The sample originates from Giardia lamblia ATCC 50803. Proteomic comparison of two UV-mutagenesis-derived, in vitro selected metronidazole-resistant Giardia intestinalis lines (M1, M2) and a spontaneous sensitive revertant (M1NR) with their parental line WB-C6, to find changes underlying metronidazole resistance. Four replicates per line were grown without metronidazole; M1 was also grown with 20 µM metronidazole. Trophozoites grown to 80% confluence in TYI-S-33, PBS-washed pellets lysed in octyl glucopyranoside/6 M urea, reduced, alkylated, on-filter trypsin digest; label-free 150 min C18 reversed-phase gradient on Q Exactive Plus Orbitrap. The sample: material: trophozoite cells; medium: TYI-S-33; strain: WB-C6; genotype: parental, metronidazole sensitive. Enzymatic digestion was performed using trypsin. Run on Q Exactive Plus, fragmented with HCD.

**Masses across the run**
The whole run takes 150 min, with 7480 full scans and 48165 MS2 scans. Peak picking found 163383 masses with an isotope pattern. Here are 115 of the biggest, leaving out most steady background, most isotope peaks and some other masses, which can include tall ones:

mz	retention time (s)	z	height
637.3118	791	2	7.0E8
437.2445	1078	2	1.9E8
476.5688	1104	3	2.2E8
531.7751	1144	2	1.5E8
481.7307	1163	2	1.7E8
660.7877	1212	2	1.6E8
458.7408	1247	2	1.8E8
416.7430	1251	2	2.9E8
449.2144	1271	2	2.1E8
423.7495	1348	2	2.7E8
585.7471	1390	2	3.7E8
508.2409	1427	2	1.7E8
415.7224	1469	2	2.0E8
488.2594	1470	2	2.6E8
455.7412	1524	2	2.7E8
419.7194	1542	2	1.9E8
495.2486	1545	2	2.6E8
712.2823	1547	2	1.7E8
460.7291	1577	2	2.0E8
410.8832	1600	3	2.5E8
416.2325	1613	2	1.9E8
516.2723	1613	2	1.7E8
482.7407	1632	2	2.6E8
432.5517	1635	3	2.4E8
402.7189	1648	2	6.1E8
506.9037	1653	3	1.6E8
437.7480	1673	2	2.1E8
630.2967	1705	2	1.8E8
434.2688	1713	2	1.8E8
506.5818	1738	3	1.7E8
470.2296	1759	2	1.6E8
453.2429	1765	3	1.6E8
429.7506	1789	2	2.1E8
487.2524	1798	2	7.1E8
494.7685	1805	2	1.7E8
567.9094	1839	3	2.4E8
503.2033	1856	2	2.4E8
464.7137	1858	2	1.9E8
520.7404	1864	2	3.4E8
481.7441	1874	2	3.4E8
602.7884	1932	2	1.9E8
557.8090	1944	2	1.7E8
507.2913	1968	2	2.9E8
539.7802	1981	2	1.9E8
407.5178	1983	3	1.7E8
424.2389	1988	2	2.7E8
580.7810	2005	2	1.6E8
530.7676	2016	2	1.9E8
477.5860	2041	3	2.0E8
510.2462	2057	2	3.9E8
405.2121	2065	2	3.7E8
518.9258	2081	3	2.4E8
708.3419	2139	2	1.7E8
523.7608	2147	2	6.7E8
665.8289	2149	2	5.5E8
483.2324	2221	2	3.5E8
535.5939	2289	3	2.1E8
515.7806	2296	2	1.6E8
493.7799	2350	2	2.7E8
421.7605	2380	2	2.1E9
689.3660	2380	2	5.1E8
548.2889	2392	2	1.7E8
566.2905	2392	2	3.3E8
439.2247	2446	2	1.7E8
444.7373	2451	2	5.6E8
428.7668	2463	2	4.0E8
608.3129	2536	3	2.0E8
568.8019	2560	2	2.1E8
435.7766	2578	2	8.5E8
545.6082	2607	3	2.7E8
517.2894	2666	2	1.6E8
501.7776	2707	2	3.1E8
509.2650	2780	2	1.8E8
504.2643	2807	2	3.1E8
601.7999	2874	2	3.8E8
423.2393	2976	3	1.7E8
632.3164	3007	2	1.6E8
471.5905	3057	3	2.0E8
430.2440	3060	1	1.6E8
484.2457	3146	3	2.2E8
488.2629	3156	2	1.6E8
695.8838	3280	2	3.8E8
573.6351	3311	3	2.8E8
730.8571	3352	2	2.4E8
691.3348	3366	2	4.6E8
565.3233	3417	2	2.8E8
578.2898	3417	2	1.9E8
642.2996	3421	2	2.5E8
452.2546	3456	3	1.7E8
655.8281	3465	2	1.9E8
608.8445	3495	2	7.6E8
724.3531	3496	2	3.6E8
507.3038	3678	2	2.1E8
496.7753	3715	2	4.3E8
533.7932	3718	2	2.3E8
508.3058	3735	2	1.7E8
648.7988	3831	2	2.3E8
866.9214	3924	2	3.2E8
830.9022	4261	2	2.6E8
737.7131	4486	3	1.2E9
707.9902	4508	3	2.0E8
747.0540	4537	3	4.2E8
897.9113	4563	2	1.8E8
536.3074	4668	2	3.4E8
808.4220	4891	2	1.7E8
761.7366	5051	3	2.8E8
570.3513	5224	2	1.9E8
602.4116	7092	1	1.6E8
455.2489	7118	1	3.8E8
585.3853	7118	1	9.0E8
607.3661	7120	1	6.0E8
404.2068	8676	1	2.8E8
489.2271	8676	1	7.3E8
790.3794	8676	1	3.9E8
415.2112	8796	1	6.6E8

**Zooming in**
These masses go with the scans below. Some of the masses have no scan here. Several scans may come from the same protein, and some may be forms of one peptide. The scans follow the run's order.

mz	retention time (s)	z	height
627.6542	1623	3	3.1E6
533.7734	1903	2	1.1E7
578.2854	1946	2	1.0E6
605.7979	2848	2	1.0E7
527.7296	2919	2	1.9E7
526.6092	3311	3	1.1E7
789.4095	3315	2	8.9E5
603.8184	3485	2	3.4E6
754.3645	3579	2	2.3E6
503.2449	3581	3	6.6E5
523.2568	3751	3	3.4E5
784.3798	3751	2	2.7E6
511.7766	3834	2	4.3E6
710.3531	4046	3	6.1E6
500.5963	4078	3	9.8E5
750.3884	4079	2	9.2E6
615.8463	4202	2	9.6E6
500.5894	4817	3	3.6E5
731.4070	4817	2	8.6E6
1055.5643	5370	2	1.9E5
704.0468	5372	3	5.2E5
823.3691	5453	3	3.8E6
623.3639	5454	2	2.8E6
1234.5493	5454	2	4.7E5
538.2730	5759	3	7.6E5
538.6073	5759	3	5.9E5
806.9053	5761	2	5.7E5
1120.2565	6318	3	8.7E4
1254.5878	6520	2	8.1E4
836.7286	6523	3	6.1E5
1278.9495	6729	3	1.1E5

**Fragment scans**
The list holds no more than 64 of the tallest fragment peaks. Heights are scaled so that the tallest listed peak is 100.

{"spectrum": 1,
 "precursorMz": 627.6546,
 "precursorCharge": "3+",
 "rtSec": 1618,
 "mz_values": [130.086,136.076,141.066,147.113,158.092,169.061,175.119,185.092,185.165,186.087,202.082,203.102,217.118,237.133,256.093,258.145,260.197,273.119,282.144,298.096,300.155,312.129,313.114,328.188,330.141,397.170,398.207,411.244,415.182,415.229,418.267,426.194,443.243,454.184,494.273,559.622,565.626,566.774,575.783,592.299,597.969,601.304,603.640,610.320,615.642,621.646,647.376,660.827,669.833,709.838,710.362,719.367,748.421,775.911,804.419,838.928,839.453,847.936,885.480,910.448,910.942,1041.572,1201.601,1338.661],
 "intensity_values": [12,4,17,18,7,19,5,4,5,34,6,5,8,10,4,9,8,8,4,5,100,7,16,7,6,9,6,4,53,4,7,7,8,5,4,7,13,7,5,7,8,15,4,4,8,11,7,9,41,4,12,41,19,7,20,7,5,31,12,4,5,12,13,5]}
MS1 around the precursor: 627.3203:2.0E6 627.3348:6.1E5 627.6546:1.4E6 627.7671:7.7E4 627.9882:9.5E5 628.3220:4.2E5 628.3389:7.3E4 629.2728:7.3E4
Ion assignments: 130.09 y1-NH3; 147.11 y1; 158.09 a2; 169.06 b2-NH3; 185.09 internal TT-H2O; 186.09 b2; 202.08 internal NS; 203.10 internal TT; 237.13 internal VH; 256.09 b3-NH3; 258.15 internal SGI; 260.20 y2; 273.12 b3; 298.10 internal HC(cam); 312.13 b4-H2O; 313.11 b4-NH3; 330.14 b4; 418.27 y4; 426.19 b5-NH3; 443.24 y8++; 454.18 internal VHC(cam)G; 565.63 y16+++; 566.77 b11++; 592.30 y11-H2O++; 601.30 y11++; 603.64 y17+++; 621.65 parent-NH3+++; 647.38 y6; 660.83 y12-H2O++; 669.83 y12++; 710.36 y13-H2O++; 719.37 y13++; 748.42 y7; 775.91 y14++; 804.42 y15++; 838.93 y16-H2O++; 847.94 y16++; 885.48 y8; 1041.57 y10; 1201.60 y11; 1338.66 y12
Best hit: ANSGIVHC(cam)GVHTTQGTLK isolated at M+1
ID confidence: 0.99
Other contenders: n/a
From: FAD-dependent glycerol-3-phosphate dehydrogenase (GL50803_0016125, A8BBJ1)

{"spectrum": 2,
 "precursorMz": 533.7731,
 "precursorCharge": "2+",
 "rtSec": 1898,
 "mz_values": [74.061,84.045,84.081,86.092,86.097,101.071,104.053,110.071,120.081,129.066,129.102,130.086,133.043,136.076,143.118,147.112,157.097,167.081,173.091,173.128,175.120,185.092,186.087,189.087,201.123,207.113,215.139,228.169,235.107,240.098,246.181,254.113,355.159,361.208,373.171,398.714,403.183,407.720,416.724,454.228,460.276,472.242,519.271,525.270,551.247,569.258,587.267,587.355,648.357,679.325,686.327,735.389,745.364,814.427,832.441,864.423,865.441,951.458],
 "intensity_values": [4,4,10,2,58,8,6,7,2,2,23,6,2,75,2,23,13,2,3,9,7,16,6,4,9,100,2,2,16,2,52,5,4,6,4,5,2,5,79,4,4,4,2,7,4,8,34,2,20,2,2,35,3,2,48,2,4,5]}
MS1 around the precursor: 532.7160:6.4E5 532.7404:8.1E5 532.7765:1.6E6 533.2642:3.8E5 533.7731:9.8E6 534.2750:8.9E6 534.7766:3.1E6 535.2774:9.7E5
Ion assignments: 74.06 immonium T; 84.08 immonium K-NH3; 129.10 y1-H2O; 130.09 y1-NH3; 136.08 immonium Y; 147.11 y1; 157.10 internal PS-CO; 167.08 internal PS-H2O; 173.13 internal TV-CO; 185.09 internal PS; 189.09 internal ST; 201.12 internal TV; 207.11 a2; 228.17 y2-H2O; 235.11 b2; 246.18 y2; 361.21 y3; 373.17 internal PSST; 403.18 internal STVD; 407.72 y8-H2O++; 416.72 y8++; 460.28 y4; 472.24 internal PSSTV; 587.27 internal PSSTVD; 648.36 y6; 735.39 y7; 814.43 y8-H2O; 832.44 y8
Best hit: AYPSSTVDVK
ID confidence: 0.99
Other contenders: n/a
From: FAD-dependent glycerol-3-phosphate dehydrogenase (GL50803_0016125, A8BBJ1)

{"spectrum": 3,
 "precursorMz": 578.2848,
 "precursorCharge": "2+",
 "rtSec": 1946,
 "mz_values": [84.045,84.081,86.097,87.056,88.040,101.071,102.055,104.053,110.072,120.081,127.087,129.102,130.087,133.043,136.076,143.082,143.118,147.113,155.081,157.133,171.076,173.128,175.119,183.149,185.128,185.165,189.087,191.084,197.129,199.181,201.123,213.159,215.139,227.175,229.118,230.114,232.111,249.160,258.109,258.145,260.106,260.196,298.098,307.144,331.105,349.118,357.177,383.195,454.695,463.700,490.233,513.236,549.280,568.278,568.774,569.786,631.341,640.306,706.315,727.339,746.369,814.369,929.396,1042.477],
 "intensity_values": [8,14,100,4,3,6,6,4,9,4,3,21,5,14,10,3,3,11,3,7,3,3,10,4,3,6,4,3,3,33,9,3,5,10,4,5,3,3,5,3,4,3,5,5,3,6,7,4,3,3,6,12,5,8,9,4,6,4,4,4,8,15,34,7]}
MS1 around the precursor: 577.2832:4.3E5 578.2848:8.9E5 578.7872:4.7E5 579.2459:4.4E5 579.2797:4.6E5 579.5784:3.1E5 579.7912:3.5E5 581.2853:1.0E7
Ion assignments: 86.10 immonium L/I; 87.06 immonium N; 88.04 immonium D; 136.08 immonium Y; 171.08 internal TS-H2O; 175.12 y1; 189.09 internal TS; 199.18 a2; 201.12 internal LD-CO; 227.18 b2; 229.12 internal LD; 513.24 y9-NH3++; 640.31 y5; 727.34 y6; 814.37 y7; 929.40 y8; 1042.48 y9
Best hit: ILDSSYNTSR
ID confidence: 0.99
Other contenders: n/a
From: FAD-dependent glycerol-3-phosphate dehydrogenase (GL50803_0016125, A8BBJ1)

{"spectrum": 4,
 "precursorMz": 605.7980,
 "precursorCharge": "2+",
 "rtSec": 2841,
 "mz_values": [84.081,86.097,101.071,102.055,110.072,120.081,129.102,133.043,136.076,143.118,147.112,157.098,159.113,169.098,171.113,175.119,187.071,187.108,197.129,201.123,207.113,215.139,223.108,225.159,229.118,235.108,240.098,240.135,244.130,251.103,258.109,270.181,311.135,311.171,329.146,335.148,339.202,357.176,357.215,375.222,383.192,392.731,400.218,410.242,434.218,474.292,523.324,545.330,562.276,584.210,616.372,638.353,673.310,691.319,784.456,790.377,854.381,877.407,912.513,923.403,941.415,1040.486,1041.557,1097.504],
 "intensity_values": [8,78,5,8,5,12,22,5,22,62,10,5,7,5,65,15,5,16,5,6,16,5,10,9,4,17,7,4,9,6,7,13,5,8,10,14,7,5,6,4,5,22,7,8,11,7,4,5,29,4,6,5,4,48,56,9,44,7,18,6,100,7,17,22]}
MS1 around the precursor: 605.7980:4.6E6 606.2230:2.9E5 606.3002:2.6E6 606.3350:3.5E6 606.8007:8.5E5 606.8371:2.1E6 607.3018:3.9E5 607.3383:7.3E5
Ion assignments: 86.10 immonium L/I; 101.07 immonium Q; 102.06 immonium E; 129.10 internal GV-CO; 133.04 immonium C(cam); 136.08 immonium Y; 143.12 a2; 157.10 internal GV; 159.11 internal VS-CO; 169.10 internal VS-H2O; 171.11 b2; 175.12 y1; 187.11 internal VS; 223.11 internal SY-CO; 240.10 internal EQ-H2O; 244.13 internal GVS; 251.10 internal SY; 258.11 internal EQ; 270.18 b3; 335.15 y2; 339.20 b4-H2O; 357.18 internal EQV; 357.22 b4; 434.22 y3; 562.28 y4; 673.31 y5-H2O; 691.32 y5; 854.38 y6; 923.40 y7-H2O; 941.42 y7; 1040.49 y8; 1097.50 y9
Best hit: LGVSYEQVC(cam)R
ID confidence: 0.99
Other contenders: n/a
From: FAD-dependent glycerol-3-phosphate dehydrogenase (GL50803_0016125, A8BBJ1)

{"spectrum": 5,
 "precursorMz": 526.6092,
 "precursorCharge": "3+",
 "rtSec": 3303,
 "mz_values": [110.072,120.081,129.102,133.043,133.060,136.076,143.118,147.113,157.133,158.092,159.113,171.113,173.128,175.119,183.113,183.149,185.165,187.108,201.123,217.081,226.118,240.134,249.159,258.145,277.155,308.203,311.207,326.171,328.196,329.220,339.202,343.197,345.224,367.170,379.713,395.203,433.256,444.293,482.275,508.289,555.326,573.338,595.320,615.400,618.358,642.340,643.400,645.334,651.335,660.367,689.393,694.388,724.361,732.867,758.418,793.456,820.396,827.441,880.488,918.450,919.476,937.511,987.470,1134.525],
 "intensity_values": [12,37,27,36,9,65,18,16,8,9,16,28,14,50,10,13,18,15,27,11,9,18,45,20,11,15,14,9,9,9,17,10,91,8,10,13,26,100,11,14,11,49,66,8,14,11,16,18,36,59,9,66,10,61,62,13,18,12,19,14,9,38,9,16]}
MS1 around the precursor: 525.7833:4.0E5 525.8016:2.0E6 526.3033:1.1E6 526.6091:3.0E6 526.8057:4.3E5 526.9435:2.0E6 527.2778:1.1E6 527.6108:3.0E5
Ion assignments: 133.04 immonium C(cam); 136.08 immonium Y; 143.12 internal GI-CO; 158.09 y1-NH3; 171.11 internal GI; 175.12 y1; 217.08 internal SE; 249.16 a2; 277.16 b2; 326.17 internal PLD; 328.20 y3-NH3; 345.22 y3; 379.71 b6++; 433.26 b3; 444.29 y4; 482.28 internal RPLD; 555.33 y5-H2O; 573.34 y5; 651.34 y11++; 660.37 y6; 732.87 y12++; 758.42 b6; 820.40 y7; 918.45 b7; 987.47 b8-H2O; 1134.53 b9
Best hit: LYRPLDC(cam)SEVGIR
ID confidence: 0.99
Other contenders: n/a
From: FAD-dependent glycerol-3-phosphate dehydrogenase (GL50803_0016125, A8BBJ1)

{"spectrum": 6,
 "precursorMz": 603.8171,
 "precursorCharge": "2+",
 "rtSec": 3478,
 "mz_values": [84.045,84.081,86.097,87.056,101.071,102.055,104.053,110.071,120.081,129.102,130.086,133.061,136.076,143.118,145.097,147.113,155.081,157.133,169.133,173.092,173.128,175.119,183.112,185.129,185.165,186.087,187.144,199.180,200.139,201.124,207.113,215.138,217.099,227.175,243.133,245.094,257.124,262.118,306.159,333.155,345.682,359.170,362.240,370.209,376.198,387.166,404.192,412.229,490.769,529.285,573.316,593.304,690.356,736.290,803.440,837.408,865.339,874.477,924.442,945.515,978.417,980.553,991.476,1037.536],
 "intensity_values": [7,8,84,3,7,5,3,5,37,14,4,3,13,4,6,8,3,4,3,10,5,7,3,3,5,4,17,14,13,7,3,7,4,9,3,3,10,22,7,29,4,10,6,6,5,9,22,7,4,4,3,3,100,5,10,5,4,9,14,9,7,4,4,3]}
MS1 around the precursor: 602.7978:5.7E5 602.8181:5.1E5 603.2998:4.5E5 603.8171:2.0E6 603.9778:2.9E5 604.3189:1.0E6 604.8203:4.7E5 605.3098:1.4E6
Ion assignments: 86.10 immonium L/I; 87.06 immonium N; 120.08 immonium F; 136.08 immonium Y; 155.08 internal PG; 157.13 internal AI-CO; 185.13 internal AI; 186.09 internal NA; 245.09 b2-NH3; 257.12 internal NAA; 262.12 b2; 333.16 b3; 345.68 y6++; 370.21 internal NAAI; 376.20 a4; 387.17 b4-NH3; 404.19 b4; 412.23 internal PGTR; 593.30 y5; 690.36 y6; 803.44 y7; 874.48 y8; 945.52 y9
Best hit: FNAAIPGTRPY
ID confidence: 0.99
Other contenders: n/a
From: FAD-dependent glycerol-3-phosphate dehydrogenase (GL50803_0016125, A8BBJ1)

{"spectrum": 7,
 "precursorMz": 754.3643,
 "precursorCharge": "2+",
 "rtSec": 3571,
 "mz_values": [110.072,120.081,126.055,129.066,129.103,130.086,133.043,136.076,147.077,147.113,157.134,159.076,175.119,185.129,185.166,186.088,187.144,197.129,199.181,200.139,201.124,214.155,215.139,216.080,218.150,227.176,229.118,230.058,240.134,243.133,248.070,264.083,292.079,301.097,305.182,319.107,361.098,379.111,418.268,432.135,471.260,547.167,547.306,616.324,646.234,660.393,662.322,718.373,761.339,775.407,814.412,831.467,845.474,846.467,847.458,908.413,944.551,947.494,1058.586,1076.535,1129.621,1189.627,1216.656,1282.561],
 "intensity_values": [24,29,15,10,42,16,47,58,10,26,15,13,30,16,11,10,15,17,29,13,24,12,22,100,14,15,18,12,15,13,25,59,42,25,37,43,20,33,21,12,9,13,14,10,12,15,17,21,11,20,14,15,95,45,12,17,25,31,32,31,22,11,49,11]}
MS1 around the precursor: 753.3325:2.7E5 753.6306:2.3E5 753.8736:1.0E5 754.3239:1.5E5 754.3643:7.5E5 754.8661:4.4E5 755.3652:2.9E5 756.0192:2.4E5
Ion assignments: 129.10 y1-H2O; 130.09 y1-NH3; 133.04 a1; 147.11 y1; 159.08 internal SA; 186.09 internal AN; 200.14 y2-H2O; 201.12 y2-NH3; 215.14 internal LE-CO; 218.15 y2; 243.13 internal LE; 264.08 a2; 292.08 b2; 305.18 y3; 361.10 b3-H2O; 379.11 b3; 418.27 y4; 432.14 b4-H2O; 547.17 b5-NH3; 547.31 y5; 646.23 b6-NH3; 660.39 y6; 845.47 y8; 1058.59 y10; 1129.62 y11; 1216.66 y12
Best hit: C(cam)MSANVGQLEISAK
ID confidence: 0.99
Other contenders: n/a
From: FAD-dependent glycerol-3-phosphate dehydrogenase (GL50803_0016125, A8BBJ1)

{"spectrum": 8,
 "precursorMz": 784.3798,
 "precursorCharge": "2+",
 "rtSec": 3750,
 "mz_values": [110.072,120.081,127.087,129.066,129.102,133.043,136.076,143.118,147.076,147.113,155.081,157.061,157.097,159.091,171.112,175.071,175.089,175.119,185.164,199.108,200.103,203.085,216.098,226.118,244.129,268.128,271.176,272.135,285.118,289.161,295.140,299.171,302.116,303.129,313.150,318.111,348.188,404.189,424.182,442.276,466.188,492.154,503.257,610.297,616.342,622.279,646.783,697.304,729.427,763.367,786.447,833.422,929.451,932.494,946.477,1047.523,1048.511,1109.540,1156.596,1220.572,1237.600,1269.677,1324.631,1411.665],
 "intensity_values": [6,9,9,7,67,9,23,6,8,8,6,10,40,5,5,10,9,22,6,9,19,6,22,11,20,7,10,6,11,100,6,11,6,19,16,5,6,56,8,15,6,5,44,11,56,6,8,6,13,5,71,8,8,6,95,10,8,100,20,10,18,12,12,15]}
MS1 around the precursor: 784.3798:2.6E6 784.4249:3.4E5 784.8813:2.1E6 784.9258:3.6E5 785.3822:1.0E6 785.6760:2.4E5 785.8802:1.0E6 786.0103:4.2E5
Ion assignments: 129.10 a2; 133.04 immonium C(cam); 136.08 immonium Y; 143.12 internal GL-CO; 147.08 internal SS-CO; 157.06 internal SS-H2O; 157.10 b2; 171.11 internal GL; 175.07 internal SS; 175.12 y1; 216.10 internal SQ; 226.12 b3-H2O; 244.13 b3; 272.14 y2-NH3; 285.12 internal SSQ-H2O; 289.16 y2; 303.13 internal SSQ; 313.15 b4-H2O; 404.19 y3; 503.26 y4; 610.30 y10-H2O++; 616.34 y5; 622.28 b6; 729.43 y6; 786.45 y7; 929.45 y8-NH3; 946.48 y8; 1109.54 y9; 1220.57 y10-NH3; 1237.60 y10; 1324.63 y11; 1411.67 y12
Best hit: GVSSQYC(cam)GLLVDNR
ID confidence: 0.99
Other contenders: n/a
From: FAD-dependent glycerol-3-phosphate dehydrogenase (GL50803_0016125, A8BBJ1)

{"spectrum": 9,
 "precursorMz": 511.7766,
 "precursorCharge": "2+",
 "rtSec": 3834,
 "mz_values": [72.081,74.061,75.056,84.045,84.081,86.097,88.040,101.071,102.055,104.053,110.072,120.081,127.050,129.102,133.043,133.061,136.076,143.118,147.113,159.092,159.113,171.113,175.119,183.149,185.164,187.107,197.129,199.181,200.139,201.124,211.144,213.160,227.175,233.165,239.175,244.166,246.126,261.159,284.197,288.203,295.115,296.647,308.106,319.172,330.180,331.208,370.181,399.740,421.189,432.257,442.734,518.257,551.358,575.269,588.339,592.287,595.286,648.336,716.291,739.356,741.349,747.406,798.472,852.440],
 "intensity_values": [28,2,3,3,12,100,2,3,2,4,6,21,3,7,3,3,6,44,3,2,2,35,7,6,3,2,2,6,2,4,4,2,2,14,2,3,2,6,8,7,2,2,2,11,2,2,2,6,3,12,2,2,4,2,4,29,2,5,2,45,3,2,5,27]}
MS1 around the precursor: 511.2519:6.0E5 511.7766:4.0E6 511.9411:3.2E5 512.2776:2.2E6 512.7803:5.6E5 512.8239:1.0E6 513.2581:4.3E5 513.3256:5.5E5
Ion assignments: 72.08 immonium V; 86.10 immonium L/I; 120.08 immonium F; 133.04 immonium C(cam); 143.12 a2; 171.11 b2; 175.12 y1; 185.16 internal VI-CO; 213.16 internal VI; 233.17 internal IF-CO; 261.16 internal IF; 284.20 b3; 296.65 y5++; 308.11 internal FC(cam); 319.17 y3; 370.18 y6++; 421.19 internal IFC(cam); 432.26 y4; 592.29 y5; 739.36 y6; 852.44 y7
Best hit: AVIFC(cam)LGSR
ID confidence: 0.99
Other contenders: n/a
From: FAD-dependent glycerol-3-phosphate dehydrogenase (GL50803_0016125, A8BBJ1)

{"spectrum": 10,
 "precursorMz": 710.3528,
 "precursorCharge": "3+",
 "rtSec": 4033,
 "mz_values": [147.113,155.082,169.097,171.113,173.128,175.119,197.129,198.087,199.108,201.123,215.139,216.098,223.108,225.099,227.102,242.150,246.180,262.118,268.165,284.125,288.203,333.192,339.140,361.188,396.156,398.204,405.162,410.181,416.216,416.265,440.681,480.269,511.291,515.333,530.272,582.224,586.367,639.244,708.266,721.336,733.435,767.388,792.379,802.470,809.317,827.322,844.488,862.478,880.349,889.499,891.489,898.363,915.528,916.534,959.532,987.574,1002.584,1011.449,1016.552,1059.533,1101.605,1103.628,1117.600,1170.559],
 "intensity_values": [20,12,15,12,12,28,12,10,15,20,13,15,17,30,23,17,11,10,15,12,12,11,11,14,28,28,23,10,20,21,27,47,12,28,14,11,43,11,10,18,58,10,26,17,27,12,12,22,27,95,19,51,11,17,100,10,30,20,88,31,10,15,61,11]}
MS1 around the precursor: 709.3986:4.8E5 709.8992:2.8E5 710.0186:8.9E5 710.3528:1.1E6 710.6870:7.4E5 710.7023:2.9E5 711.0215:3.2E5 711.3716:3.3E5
Ion assignments: 155.08 internal GP; 171.11 internal AV; 175.12 y1; 197.13 internal LT-H2O; 199.11 internal PE-CO; 215.14 internal LT; 225.10 b2; 227.10 internal PE; 242.15 internal QL; 284.13 internal GPE; 288.20 y2; 339.14 b3; 405.16 b9-H2O++; 410.18 b4; 416.27 y3; 440.68 b10-H2O++; 480.27 y8++; 515.33 y4; 582.22 b6; 586.37 y5; 639.24 b7; 708.27 b8-H2O; 733.44 y6; 809.32 b9-H2O; 827.32 b9; 862.48 y7; 880.35 b10-H2O; 898.36 b10; 959.53 y8; 1011.45 b11; 1016.55 y9; 1117.60 y10
Best hit: SHNAGDGSTALTGPEFAVQLR isolated at M+1
ID confidence: 0.99
Other contenders: n/a
From: FAD-dependent glycerol-3-phosphate dehydrogenase (GL50803_0016125, A8BBJ1)

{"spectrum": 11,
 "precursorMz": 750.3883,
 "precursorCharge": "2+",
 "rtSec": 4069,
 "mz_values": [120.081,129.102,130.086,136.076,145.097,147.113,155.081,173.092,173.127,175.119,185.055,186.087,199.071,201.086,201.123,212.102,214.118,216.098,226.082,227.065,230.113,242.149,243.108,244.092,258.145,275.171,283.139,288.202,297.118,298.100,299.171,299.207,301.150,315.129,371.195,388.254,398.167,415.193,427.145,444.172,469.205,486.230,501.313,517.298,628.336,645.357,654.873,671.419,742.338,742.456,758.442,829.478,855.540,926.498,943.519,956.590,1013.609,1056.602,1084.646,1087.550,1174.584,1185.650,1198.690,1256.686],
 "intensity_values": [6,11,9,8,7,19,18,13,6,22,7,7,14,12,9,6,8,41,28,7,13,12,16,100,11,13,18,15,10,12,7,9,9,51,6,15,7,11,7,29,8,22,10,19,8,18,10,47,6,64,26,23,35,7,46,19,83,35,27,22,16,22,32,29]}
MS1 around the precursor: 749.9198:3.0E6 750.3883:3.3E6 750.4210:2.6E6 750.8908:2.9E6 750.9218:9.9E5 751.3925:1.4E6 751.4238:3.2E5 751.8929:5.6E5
Ion assignments: 129.10 y1-H2O; 130.09 y1-NH3; 147.11 y1; 186.09 internal NA; 201.09 internal EA; 216.10 a2; 226.08 b2-H2O; 227.07 b2-NH3; 242.15 internal LQ; 244.09 b2; 258.15 y2-NH3; 275.17 y2; 297.12 b3-H2O; 298.10 b3-NH3; 299.17 internal LNA; 315.13 b3; 371.20 internal LQE; 388.25 y3; 427.15 b4-NH3; 444.17 b4; 517.30 y4; 645.36 y5; 742.34 b7; 758.44 y6; 829.48 y7; 926.50 y8-NH3; 943.52 y8; 1056.60 y9; 1185.65 y10; 1256.69 y11
Best hit: NEAELNALQELQK
ID confidence: 0.99
Other contenders: n/a
From: FAD-dependent glycerol-3-phosphate dehydrogenase (GL50803_0016125, A8BBJ1)
Likely co-fragmented peptide: ATQNAGTIAGLNVLR, 2+, precursor 749.92. Ions: 173.09 b2; 175.12 y1; 288.20 y2; 301.15 b3; 415.19 b4; 486.23 b5; 501.31 y4; 671.42 y6; 742.46 y7; 855.54 y8; 956.59 y9; 1013.61 y10; 1084.65 y11; 1198.69 y12

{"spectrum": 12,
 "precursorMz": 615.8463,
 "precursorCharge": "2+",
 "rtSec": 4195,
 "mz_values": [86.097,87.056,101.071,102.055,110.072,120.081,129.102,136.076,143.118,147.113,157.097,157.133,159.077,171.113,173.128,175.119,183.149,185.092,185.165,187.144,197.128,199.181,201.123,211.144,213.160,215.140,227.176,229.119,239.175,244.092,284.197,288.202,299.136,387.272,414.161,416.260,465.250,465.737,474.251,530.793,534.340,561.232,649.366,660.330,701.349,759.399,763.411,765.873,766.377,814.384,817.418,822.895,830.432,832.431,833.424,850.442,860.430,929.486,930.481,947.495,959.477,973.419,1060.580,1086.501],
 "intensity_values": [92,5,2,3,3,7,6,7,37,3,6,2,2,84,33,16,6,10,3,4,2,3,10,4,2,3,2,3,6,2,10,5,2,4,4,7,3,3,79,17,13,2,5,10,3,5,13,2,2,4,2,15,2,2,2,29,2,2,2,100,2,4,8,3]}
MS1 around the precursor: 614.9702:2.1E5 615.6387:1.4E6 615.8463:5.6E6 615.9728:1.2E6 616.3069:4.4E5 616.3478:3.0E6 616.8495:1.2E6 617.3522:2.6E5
Ion assignments: 86.10 immonium L/I; 87.06 immonium N; 120.08 immonium F; 143.12 a2; 157.10 internal PS-CO; 171.11 b2; 175.12 y1; 183.15 internal LP-CO; 185.09 internal PS; 185.17 internal VL-CO; 211.14 internal LP; 213.16 internal VL; 284.20 b3; 288.20 y2; 299.14 internal PSN; 387.27 y3; 414.16 internal PSND; 465.25 y8-H2O++; 465.74 y8-NH3++; 474.25 y8++; 530.79 y9++; 534.34 y4; 561.23 internal PSNDF; 649.37 y5; 763.41 y6; 832.43 y7-H2O; 850.44 y7; 929.49 y8-H2O; 947.50 y8; 1060.58 y9
Best hit: AVLPSNDFVIR
ID confidence: 0.99
Other contenders: n/a
From: FAD-dependent glycerol-3-phosphate dehydrogenase (GL50803_0016125, A8BBJ1)

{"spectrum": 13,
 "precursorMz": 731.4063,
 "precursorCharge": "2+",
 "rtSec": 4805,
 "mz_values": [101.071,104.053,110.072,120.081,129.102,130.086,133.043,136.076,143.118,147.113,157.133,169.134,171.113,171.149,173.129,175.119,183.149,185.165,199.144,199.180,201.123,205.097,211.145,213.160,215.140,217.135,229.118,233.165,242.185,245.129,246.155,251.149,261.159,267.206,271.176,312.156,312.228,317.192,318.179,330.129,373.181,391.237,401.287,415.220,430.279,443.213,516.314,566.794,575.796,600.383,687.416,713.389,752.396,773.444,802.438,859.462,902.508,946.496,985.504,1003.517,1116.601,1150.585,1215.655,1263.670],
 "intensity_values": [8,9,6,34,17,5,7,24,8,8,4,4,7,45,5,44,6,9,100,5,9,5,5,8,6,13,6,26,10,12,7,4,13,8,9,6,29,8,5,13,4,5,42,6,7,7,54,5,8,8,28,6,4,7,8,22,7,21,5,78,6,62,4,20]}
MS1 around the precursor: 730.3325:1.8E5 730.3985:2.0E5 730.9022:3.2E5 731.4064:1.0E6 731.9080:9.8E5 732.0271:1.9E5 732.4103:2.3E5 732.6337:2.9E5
Ion assignments: 120.08 immonium F; 143.12 internal GL-CO; 171.11 internal GL; 171.15 a2; 175.12 y1; 185.17 internal VI-CO; 199.14 b2; 205.10 internal FG; 213.16 internal VI; 233.17 internal IF-CO; 246.16 y2; 261.16 internal IF; 312.23 b3; 317.19 y3; 318.18 internal IFG; 430.28 y4; 516.31 b5; 566.79 y12-H2O++; 575.80 y12++; 600.38 y6; 687.42 y7; 802.44 y8; 859.46 y9; 946.50 y10; 985.50 y11-H2O; 1003.52 y11; 1150.59 y12; 1263.67 y13
Best hit: VVIFGSGDSGLLAAR
ID confidence: 0.99
Other contenders: n/a
From: FAD-dependent glycerol-3-phosphate dehydrogenase (GL50803_0016125, A8BBJ1)

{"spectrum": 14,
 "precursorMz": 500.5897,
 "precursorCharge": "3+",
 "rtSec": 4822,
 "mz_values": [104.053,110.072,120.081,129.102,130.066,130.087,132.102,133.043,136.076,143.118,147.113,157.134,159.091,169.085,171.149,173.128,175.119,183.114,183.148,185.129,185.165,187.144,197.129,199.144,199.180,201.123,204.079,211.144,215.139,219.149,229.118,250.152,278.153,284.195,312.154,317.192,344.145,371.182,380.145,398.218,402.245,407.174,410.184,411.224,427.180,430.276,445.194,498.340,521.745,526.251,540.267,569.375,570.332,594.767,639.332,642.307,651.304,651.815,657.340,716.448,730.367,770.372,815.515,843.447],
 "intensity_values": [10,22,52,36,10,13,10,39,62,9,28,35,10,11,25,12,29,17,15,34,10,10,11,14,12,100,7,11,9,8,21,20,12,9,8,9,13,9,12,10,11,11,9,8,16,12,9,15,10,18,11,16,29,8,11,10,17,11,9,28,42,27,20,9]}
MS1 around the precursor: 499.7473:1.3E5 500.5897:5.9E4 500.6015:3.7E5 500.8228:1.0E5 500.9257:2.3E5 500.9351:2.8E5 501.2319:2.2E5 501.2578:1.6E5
Ion assignments: 120.08 immonium F; 171.15 a2; 175.12 y1; 199.14 b2; 317.19 y3; 430.28 y4; 594.77 y12++; 642.31 y13-H2O++; 651.30 y13++
Best hit: VVIFGSGDSGLLAAR with a calcium ion in place of two protons (+37.947 Da); the site is not settled
ID confidence: 0.40
Other contenders: n/a
From: FAD-dependent glycerol-3-phosphate dehydrogenase (GL50803_0016125, A8BBJ1), if the peptide is right

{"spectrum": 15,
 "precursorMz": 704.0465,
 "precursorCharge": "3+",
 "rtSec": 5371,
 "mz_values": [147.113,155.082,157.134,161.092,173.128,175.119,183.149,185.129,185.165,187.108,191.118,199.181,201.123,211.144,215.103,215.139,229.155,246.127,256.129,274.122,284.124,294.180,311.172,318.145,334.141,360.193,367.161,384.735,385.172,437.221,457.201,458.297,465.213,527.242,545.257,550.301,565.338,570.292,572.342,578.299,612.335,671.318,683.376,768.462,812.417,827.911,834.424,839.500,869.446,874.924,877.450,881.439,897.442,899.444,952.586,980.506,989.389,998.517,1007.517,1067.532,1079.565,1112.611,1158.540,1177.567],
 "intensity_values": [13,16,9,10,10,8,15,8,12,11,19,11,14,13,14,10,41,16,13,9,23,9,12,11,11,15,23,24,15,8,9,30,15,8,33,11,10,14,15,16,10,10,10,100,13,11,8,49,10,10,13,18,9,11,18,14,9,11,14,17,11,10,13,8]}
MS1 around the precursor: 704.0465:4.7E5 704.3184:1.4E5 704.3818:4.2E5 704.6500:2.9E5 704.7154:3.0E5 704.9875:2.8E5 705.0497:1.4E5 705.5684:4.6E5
Ion assignments: 147.11 y1; 201.12 a2; 311.17 internal PVN; 384.74 y7++; 458.30 y4; 570.29 b6; 572.34 y5; 683.38 b7; 768.46 y7; 812.42 b8; 839.50 y8; 881.44 b9-H2O; 899.44 b9; 952.59 y9; 980.51 b10-H2O; 998.52 b10; 1112.61 y10; 1158.54 b11
Best hit: IN(deam)GQGVIESVC(cam)IAPVNPLTK
ID confidence: 0.95
Other contenders: n/a
From: FAD-dependent glycerol-3-phosphate dehydrogenase (GL50803_0016125, A8BBJ1)

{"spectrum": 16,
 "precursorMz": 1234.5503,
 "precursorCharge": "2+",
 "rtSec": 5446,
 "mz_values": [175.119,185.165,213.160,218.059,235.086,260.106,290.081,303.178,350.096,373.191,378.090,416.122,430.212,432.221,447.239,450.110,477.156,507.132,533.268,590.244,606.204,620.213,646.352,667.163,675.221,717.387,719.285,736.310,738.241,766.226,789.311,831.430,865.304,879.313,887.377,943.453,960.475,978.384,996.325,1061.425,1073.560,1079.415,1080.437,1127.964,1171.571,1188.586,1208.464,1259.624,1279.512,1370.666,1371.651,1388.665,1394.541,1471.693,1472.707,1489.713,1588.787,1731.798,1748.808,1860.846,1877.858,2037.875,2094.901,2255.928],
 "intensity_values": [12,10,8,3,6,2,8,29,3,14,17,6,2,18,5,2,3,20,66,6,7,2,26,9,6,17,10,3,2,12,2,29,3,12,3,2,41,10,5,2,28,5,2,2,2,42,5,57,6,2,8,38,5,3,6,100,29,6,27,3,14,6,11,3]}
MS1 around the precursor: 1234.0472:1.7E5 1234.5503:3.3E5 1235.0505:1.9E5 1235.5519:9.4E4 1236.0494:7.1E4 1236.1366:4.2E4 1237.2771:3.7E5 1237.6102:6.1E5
Ion assignments: 175.12 y1; 185.17 a2; 213.16 b2; 218.06 internal C(cam)G; 260.11 internal VC(cam); 290.08 internal C(cam)E; 303.18 y3; 373.19 b3; 378.09 internal C(cam)GC(cam); 430.21 b4; 432.22 y4; 450.11 internal C(cam)EC(cam); 477.16 internal VC(cam)GC(cam); 507.13 internal C(cam)GC(cam)E; 533.27 y5; 590.24 b5; 646.35 y6; 717.39 y7; 719.29 b6; 831.43 y8; 879.31 b7; 943.45 y9-NH3; 960.48 y9; 978.38 b8; 1061.43 b9-H2O; 1073.56 y10; 1127.96 y20++; 1171.57 y11-NH3; 1188.59 y11; 1208.46 b10; 1259.62 y12; 1279.51 b11; 1370.67 y13-H2O; 1371.65 y13-NH3; 1388.67 y13; 1394.54 b12; 1471.69 y14-H2O; 1472.71 y14-H2O 13C; 1489.71 y14; 1588.79 y15; 1731.80 y16-NH3; 1748.81 y16; 1860.85 y17-NH3; 1877.86 y17; 2037.88 y18; 2094.90 y19
Best hit: IVC(cam)GC(cam)EC(cam)VTEADIENAITEGAR isolated at M+1
ID confidence: 0.99
Other contenders: n/a
From: FAD-dependent glycerol-3-phosphate dehydrogenase (GL50803_0016125, A8BBJ1)

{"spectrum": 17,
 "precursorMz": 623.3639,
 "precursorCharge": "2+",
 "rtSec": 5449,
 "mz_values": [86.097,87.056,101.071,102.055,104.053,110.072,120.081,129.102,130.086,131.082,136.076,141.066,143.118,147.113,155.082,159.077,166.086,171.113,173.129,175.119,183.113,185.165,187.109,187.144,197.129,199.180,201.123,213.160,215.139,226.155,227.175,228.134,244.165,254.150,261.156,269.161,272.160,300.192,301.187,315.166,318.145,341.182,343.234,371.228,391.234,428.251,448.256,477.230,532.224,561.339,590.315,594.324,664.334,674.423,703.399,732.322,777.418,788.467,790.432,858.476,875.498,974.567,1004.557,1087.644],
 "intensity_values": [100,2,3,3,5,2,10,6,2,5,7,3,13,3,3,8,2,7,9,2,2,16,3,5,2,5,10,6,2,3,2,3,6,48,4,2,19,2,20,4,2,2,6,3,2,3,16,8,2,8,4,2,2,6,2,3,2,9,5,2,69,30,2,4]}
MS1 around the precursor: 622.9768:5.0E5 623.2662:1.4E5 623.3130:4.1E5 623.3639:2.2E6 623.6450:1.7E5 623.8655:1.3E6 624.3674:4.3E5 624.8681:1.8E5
Ion assignments: 86.10 immonium L/I; 87.06 immonium N; 120.08 immonium F; 129.10 y1-H2O; 130.09 y1-NH3; 131.08 a2; 141.07 b2-H2O; 147.11 y1; 155.08 internal GP; 159.08 b2; 173.13 internal SL-CO; 183.11 internal SL-H2O; 185.17 internal LV-CO; 187.11 internal VS; 199.18 internal LL-CO; 201.12 internal SL; 213.16 internal LV; 226.16 y2-H2O; 227.18 internal LL; 228.13 internal NL; 244.17 y2; 254.15 b3-H2O; 272.16 b3; 300.19 internal SLV; 301.19 y3; 315.17 internal SNL; 343.23 a4; 371.23 b4; 428.25 internal SNLL; 448.26 y4; 561.34 y5; 674.42 y6; 788.47 y7; 858.48 y8-NH3; 875.50 y8; 974.57 y9; 1087.64 y10
Best hit: ASLVSNLLFGPK
ID confidence: 0.99
Other contenders: n/a
From: FAD-dependent glycerol-3-phosphate dehydrogenase (GL50803_0016125, A8BBJ1)

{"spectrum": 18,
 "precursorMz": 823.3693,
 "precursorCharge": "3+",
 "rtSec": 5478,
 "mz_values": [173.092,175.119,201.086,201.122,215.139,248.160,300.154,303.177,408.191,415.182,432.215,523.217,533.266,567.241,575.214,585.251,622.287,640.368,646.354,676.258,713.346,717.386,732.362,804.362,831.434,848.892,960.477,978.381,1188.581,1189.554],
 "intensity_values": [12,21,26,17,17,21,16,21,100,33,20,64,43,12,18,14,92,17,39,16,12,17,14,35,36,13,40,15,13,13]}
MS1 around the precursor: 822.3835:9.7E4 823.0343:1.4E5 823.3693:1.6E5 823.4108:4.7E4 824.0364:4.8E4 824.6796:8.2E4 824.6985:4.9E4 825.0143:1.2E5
Ion assignments: 175.12 y1; 300.15 internal ADI; 303.18 y3; 432.22 y4; 533.27 y5; 646.35 y6; 717.39 y7; 831.43 y8; 960.48 y9; 978.38 b8; 1188.58 y11
Best hit: IVC(cam)GC(cam)EC(cam)VTEADIENAITEGAR isolated at M+1
ID confidence: 0.90
Other contenders: n/a
From: FAD-dependent glycerol-3-phosphate dehydrogenase (GL50803_0016125, A8BBJ1)

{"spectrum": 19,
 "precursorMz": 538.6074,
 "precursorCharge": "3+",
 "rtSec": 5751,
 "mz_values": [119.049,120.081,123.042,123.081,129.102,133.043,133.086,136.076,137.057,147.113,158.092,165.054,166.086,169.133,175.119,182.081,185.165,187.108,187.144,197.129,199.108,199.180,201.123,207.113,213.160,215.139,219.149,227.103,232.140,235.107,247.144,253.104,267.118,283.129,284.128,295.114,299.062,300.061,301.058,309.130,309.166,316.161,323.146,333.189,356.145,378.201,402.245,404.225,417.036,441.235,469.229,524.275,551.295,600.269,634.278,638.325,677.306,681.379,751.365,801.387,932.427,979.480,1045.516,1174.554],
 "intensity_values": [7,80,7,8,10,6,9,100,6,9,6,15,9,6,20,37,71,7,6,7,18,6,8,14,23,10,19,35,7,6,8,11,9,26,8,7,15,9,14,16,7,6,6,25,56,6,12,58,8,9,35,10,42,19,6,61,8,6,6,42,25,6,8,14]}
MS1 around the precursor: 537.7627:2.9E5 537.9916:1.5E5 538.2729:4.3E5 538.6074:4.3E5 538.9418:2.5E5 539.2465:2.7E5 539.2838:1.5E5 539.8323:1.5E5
Ion assignments: 120.08 immonium F; 136.08 immonium Y; 158.09 y1-NH3; 169.13 internal VP-CO; 175.12 y1; 185.17 a2; 197.13 internal VP; 199.11 internal PE-CO; 207.11 internal SF-CO; 213.16 b2; 227.10 internal PE; 235.11 internal SF; 316.16 y3-NH3; 333.19 y3; 356.15 internal PEE; 404.23 y4; 469.23 internal PEEI; 551.30 y5; 600.27 internal PEEIM; 638.33 y6; 681.38 b6; 801.39 y7; 932.43 y8; 1045.52 y9; 1174.55 y10
Best hit: IVPEEIMYSFASAR isolated at M+1
ID confidence: 0.99
Other contenders: n/a
From: FAD-dependent glycerol-3-phosphate dehydrogenase (GL50803_0016125, A8BBJ1)

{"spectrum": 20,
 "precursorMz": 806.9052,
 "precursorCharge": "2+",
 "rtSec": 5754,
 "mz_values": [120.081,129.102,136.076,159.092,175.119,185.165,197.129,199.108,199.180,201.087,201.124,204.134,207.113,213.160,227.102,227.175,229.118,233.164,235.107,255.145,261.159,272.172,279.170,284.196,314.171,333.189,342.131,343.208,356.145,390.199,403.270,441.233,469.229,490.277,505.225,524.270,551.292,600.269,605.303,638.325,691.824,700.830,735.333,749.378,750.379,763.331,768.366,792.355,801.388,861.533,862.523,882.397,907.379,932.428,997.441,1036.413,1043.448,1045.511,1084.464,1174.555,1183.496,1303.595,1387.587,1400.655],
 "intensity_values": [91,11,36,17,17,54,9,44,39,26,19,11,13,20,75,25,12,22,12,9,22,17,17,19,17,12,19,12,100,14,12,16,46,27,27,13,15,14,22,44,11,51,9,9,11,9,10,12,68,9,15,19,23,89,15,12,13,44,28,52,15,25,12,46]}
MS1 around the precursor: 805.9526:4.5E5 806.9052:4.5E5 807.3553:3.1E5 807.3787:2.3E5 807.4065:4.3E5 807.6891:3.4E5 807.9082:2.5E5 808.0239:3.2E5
Ion assignments: 120.08 immonium F; 136.08 immonium Y; 175.12 y1; 185.17 a2; 197.13 internal VP; 199.11 internal PE-CO; 207.11 internal SF-CO; 213.16 b2; 227.10 internal PE; 235.11 internal SF; 333.19 y3; 356.15 internal PEE; 469.23 internal PEEI; 551.29 y5; 600.27 internal PEEIM; 638.33 y6; 691.82 y12-H2O++; 700.83 y12++; 763.33 internal PEEIMY; 801.39 y7; 932.43 y8; 1045.51 y9; 1174.56 y10; 1303.60 y11; 1400.66 y12
Best hit: IVPEEIMYSFASAR
ID confidence: 0.99
Other contenders: n/a
From: FAD-dependent glycerol-3-phosphate dehydrogenase (GL50803_0016125, A8BBJ1)

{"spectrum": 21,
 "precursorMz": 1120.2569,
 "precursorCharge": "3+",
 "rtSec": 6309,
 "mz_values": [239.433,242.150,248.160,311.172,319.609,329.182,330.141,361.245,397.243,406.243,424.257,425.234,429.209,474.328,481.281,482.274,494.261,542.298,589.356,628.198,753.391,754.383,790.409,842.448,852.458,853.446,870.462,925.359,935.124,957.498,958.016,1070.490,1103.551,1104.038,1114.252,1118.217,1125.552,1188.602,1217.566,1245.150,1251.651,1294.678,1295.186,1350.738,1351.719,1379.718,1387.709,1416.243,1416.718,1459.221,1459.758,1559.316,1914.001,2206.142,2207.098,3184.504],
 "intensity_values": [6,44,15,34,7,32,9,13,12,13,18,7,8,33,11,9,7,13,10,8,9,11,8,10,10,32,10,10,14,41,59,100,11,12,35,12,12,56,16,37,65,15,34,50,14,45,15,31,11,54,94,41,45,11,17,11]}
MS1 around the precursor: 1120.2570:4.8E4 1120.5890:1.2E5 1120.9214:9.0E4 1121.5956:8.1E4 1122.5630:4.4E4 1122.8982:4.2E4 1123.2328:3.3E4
Ion assignments: 242.15 b2; 248.16 y2; 311.17 b3-H2O; 329.18 b3; 330.14 internal NSQ; 361.25 y3; 424.26 b4-H2O; 425.23 b4-NH3; 474.33 y4; 589.36 y5; 753.39 b8-H2O; 754.38 b8-NH3; 852.46 b9-H2O; 853.45 b9-NH3; 870.46 b9; 957.50 y17++; 1103.55 y19++; 1114.25 parent-H2O+++; 1188.60 y21++; 1245.15 y22++; 1251.65 y11; 1294.68 y23++; 1295.19 y23++ 13C; 1350.74 y12; 1559.32 y29++; 1914.00 y17
Best hit: QISISGGQVLGIYEPESHLVGNSQYLDLLTK
ID confidence: 0.90
Other contenders: n/a
From: FAD-dependent glycerol-3-phosphate dehydrogenase (GL50803_0016125, A8BBJ1)

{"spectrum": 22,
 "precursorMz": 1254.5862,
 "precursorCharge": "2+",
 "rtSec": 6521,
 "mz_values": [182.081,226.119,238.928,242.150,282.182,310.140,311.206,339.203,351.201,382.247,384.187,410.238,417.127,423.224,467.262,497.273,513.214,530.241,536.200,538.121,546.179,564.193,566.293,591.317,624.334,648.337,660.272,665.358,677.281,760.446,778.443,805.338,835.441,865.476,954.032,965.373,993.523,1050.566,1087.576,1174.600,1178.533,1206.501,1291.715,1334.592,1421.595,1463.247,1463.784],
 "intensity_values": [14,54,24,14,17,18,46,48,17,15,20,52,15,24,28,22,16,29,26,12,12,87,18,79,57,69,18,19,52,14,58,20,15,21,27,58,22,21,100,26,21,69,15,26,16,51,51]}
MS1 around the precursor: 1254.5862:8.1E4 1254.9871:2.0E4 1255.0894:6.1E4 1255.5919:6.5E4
Ion assignments: 182.08 y1; 226.12 internal AGP; 242.15 internal IQ; 282.18 internal PAI; 310.14 y3; 339.20 internal GPAI; 410.24 internal PAIGA; 417.13 b4; 423.22 y4; 497.27 internal PGLTAG; 536.20 a5; 546.18 b5-H2O; 564.19 b5; 591.32 y6; 648.34 y7; 677.28 b6; 805.34 b7; 965.37 b8; 1087.58 y12; 1174.60 y13; 1206.50 b11; 1334.59 b12; 1421.60 b13
Best hit: DEDGFIQC(cam)AGIQSPGLTAGPAIGAY
ID confidence: 0.99
Other contenders: n/a
From: FAD-dependent glycerol-3-phosphate dehydrogenase (GL50803_0016125, A8BBJ1)

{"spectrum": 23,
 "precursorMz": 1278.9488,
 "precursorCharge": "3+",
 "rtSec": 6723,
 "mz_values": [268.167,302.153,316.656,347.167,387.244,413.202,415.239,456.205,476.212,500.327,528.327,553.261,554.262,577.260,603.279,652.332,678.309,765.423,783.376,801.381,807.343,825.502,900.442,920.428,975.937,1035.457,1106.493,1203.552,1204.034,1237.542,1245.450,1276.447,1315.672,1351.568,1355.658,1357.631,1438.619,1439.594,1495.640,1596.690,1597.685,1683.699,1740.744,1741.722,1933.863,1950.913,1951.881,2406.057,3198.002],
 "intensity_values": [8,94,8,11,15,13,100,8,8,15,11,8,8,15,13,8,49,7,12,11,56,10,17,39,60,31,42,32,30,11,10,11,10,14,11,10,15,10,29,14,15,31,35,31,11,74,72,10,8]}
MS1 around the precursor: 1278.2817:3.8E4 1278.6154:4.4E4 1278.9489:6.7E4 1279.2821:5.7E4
Ion assignments: 268.17 internal PLG; 302.15 b3; 347.17 y3; 387.24 a4; 413.20 internal PTVD; 415.24 b4; 476.21 y4; 500.33 a5; 528.33 b5; 577.26 y5; 678.31 y6; 807.34 y7; 825.50 b8; 920.43 y8; 975.94 y19++; 1035.46 y9; 1106.49 y10; 1203.55 y24++; 1237.54 y11; 1351.57 y12; 1438.62 y13; 1495.64 y14; 1596.69 y15; 1597.69 y15 13C; 1683.70 y16; 1740.74 y17; 1933.86 y19-NH3; 2406.06 y24
Best hit: GMLIIPTVDGTVMVGPTAEPLGSTGSNMADIETTEDGR isolated at M+2
ID confidence: 0.99
Other contenders: n/a
From: FAD-dependent glycerol-3-phosphate dehydrogenase (GL50803_0016125, A8BBJ1)

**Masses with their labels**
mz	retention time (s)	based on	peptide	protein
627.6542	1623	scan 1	ANSGIVHC(cam)GVHTTQGTLK isolated at M+1	FAD-dependent glycerol-3-phosphate dehydrogenase (A8BBJ1)
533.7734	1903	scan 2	AYPSSTVDVK	FAD-dependent glycerol-3-phosphate dehydrogenase (A8BBJ1)
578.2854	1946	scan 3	ILDSSYNTSR	FAD-dependent glycerol-3-phosphate dehydrogenase (A8BBJ1)
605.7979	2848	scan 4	LGVSYEQVC(cam)R	FAD-dependent glycerol-3-phosphate dehydrogenase (A8BBJ1)
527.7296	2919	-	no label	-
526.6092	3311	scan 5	LYRPLDC(cam)SEVGIR	FAD-dependent glycerol-3-phosphate dehydrogenase (A8BBJ1)
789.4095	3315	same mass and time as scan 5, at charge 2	LYRPLDC(cam)SEVGIR	FAD-dependent glycerol-3-phosphate dehydrogenase (A8BBJ1)
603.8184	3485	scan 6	FNAAIPGTRPY	FAD-dependent glycerol-3-phosphate dehydrogenase (A8BBJ1)
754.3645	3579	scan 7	C(cam)MSANVGQLEISAK	FAD-dependent glycerol-3-phosphate dehydrogenase (A8BBJ1)
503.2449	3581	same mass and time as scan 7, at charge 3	C(cam)MSANVGQLEISAK	FAD-dependent glycerol-3-phosphate dehydrogenase (A8BBJ1)
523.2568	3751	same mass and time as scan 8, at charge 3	GVSSQYC(cam)GLLVDNR	FAD-dependent glycerol-3-phosphate dehydrogenase (A8BBJ1)
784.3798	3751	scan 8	GVSSQYC(cam)GLLVDNR	FAD-dependent glycerol-3-phosphate dehydrogenase (A8BBJ1)
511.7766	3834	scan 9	AVIFC(cam)LGSR	FAD-dependent glycerol-3-phosphate dehydrogenase (A8BBJ1)
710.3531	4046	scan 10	SHNAGDGSTALTGPEFAVQLR isolated at M+1	FAD-dependent glycerol-3-phosphate dehydrogenase (A8BBJ1)
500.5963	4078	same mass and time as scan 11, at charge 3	NEAELNALQELQK	FAD-dependent glycerol-3-phosphate dehydrogenase (A8BBJ1)
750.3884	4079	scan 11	NEAELNALQELQK	FAD-dependent glycerol-3-phosphate dehydrogenase (A8BBJ1)
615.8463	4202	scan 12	AVLPSNDFVIR	FAD-dependent glycerol-3-phosphate dehydrogenase (A8BBJ1)
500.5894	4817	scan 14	VVIFGSGDSGLLAAR plus a calcium ion in place of two protons (+37.947 Da), site not determined (only a guess)	FAD-dependent glycerol-3-phosphate dehydrogenase (A8BBJ1), if the peptide is right
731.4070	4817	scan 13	VVIFGSGDSGLLAAR	FAD-dependent glycerol-3-phosphate dehydrogenase (A8BBJ1)
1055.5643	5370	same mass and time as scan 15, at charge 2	IN(deam)GQGVIESVC(cam)IAPVNPLTK	FAD-dependent glycerol-3-phosphate dehydrogenase (A8BBJ1)
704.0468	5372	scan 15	IN(deam)GQGVIESVC(cam)IAPVNPLTK	FAD-dependent glycerol-3-phosphate dehydrogenase (A8BBJ1)
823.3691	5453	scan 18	IVC(cam)GC(cam)EC(cam)VTEADIENAITEGAR isolated at M+1	FAD-dependent glycerol-3-phosphate dehydrogenase (A8BBJ1)
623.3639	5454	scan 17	ASLVSNLLFGPK	FAD-dependent glycerol-3-phosphate dehydrogenase (A8BBJ1)
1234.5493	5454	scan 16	IVC(cam)GC(cam)EC(cam)VTEADIENAITEGAR isolated at M+1	FAD-dependent glycerol-3-phosphate dehydrogenase (A8BBJ1)
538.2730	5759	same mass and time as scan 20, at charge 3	IVPEEIMYSFASAR	FAD-dependent glycerol-3-phosphate dehydrogenase (A8BBJ1)
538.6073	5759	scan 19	IVPEEIMYSFASAR isolated at M+1	FAD-dependent glycerol-3-phosphate dehydrogenase (A8BBJ1)
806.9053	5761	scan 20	IVPEEIMYSFASAR	FAD-dependent glycerol-3-phosphate dehydrogenase (A8BBJ1)
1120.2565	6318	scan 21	QISISGGQVLGIYEPESHLVGNSQYLDLLTK	FAD-dependent glycerol-3-phosphate dehydrogenase (A8BBJ1)
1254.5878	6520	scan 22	DEDGFIQC(cam)AGIQSPGLTAGPAIGAY	FAD-dependent glycerol-3-phosphate dehydrogenase (A8BBJ1)
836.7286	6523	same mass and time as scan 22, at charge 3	DEDGFIQC(cam)AGIQSPGLTAGPAIGAY	FAD-dependent glycerol-3-phosphate dehydrogenase (A8BBJ1)
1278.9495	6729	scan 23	GMLIIPTVDGTVMVGPTAEPLGSTGSNMADIETTEDGR isolated at M+2	FAD-dependent glycerol-3-phosphate dehydrogenase (A8BBJ1)

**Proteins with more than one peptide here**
- Scans 1, 2, 3, 4, 5, 6, 7, 8, 9, 10, 11, 12, 13, 15, 16, 17, 18, 19, 20, 21, 22 and 23: 20 peptides of FAD-dependent glycerol-3-phosphate dehydrogenase (GL50803_0016125, A8BBJ1). These scans cover residues 71-88, 121-133, 302-339, 353-402, 456-477, 510-519, 529-563, 633-653, 669-678, 685-707, 712-722, 745-790, 805-824 and 859-872 of its 1111 residues. Scan 14 may belong here too.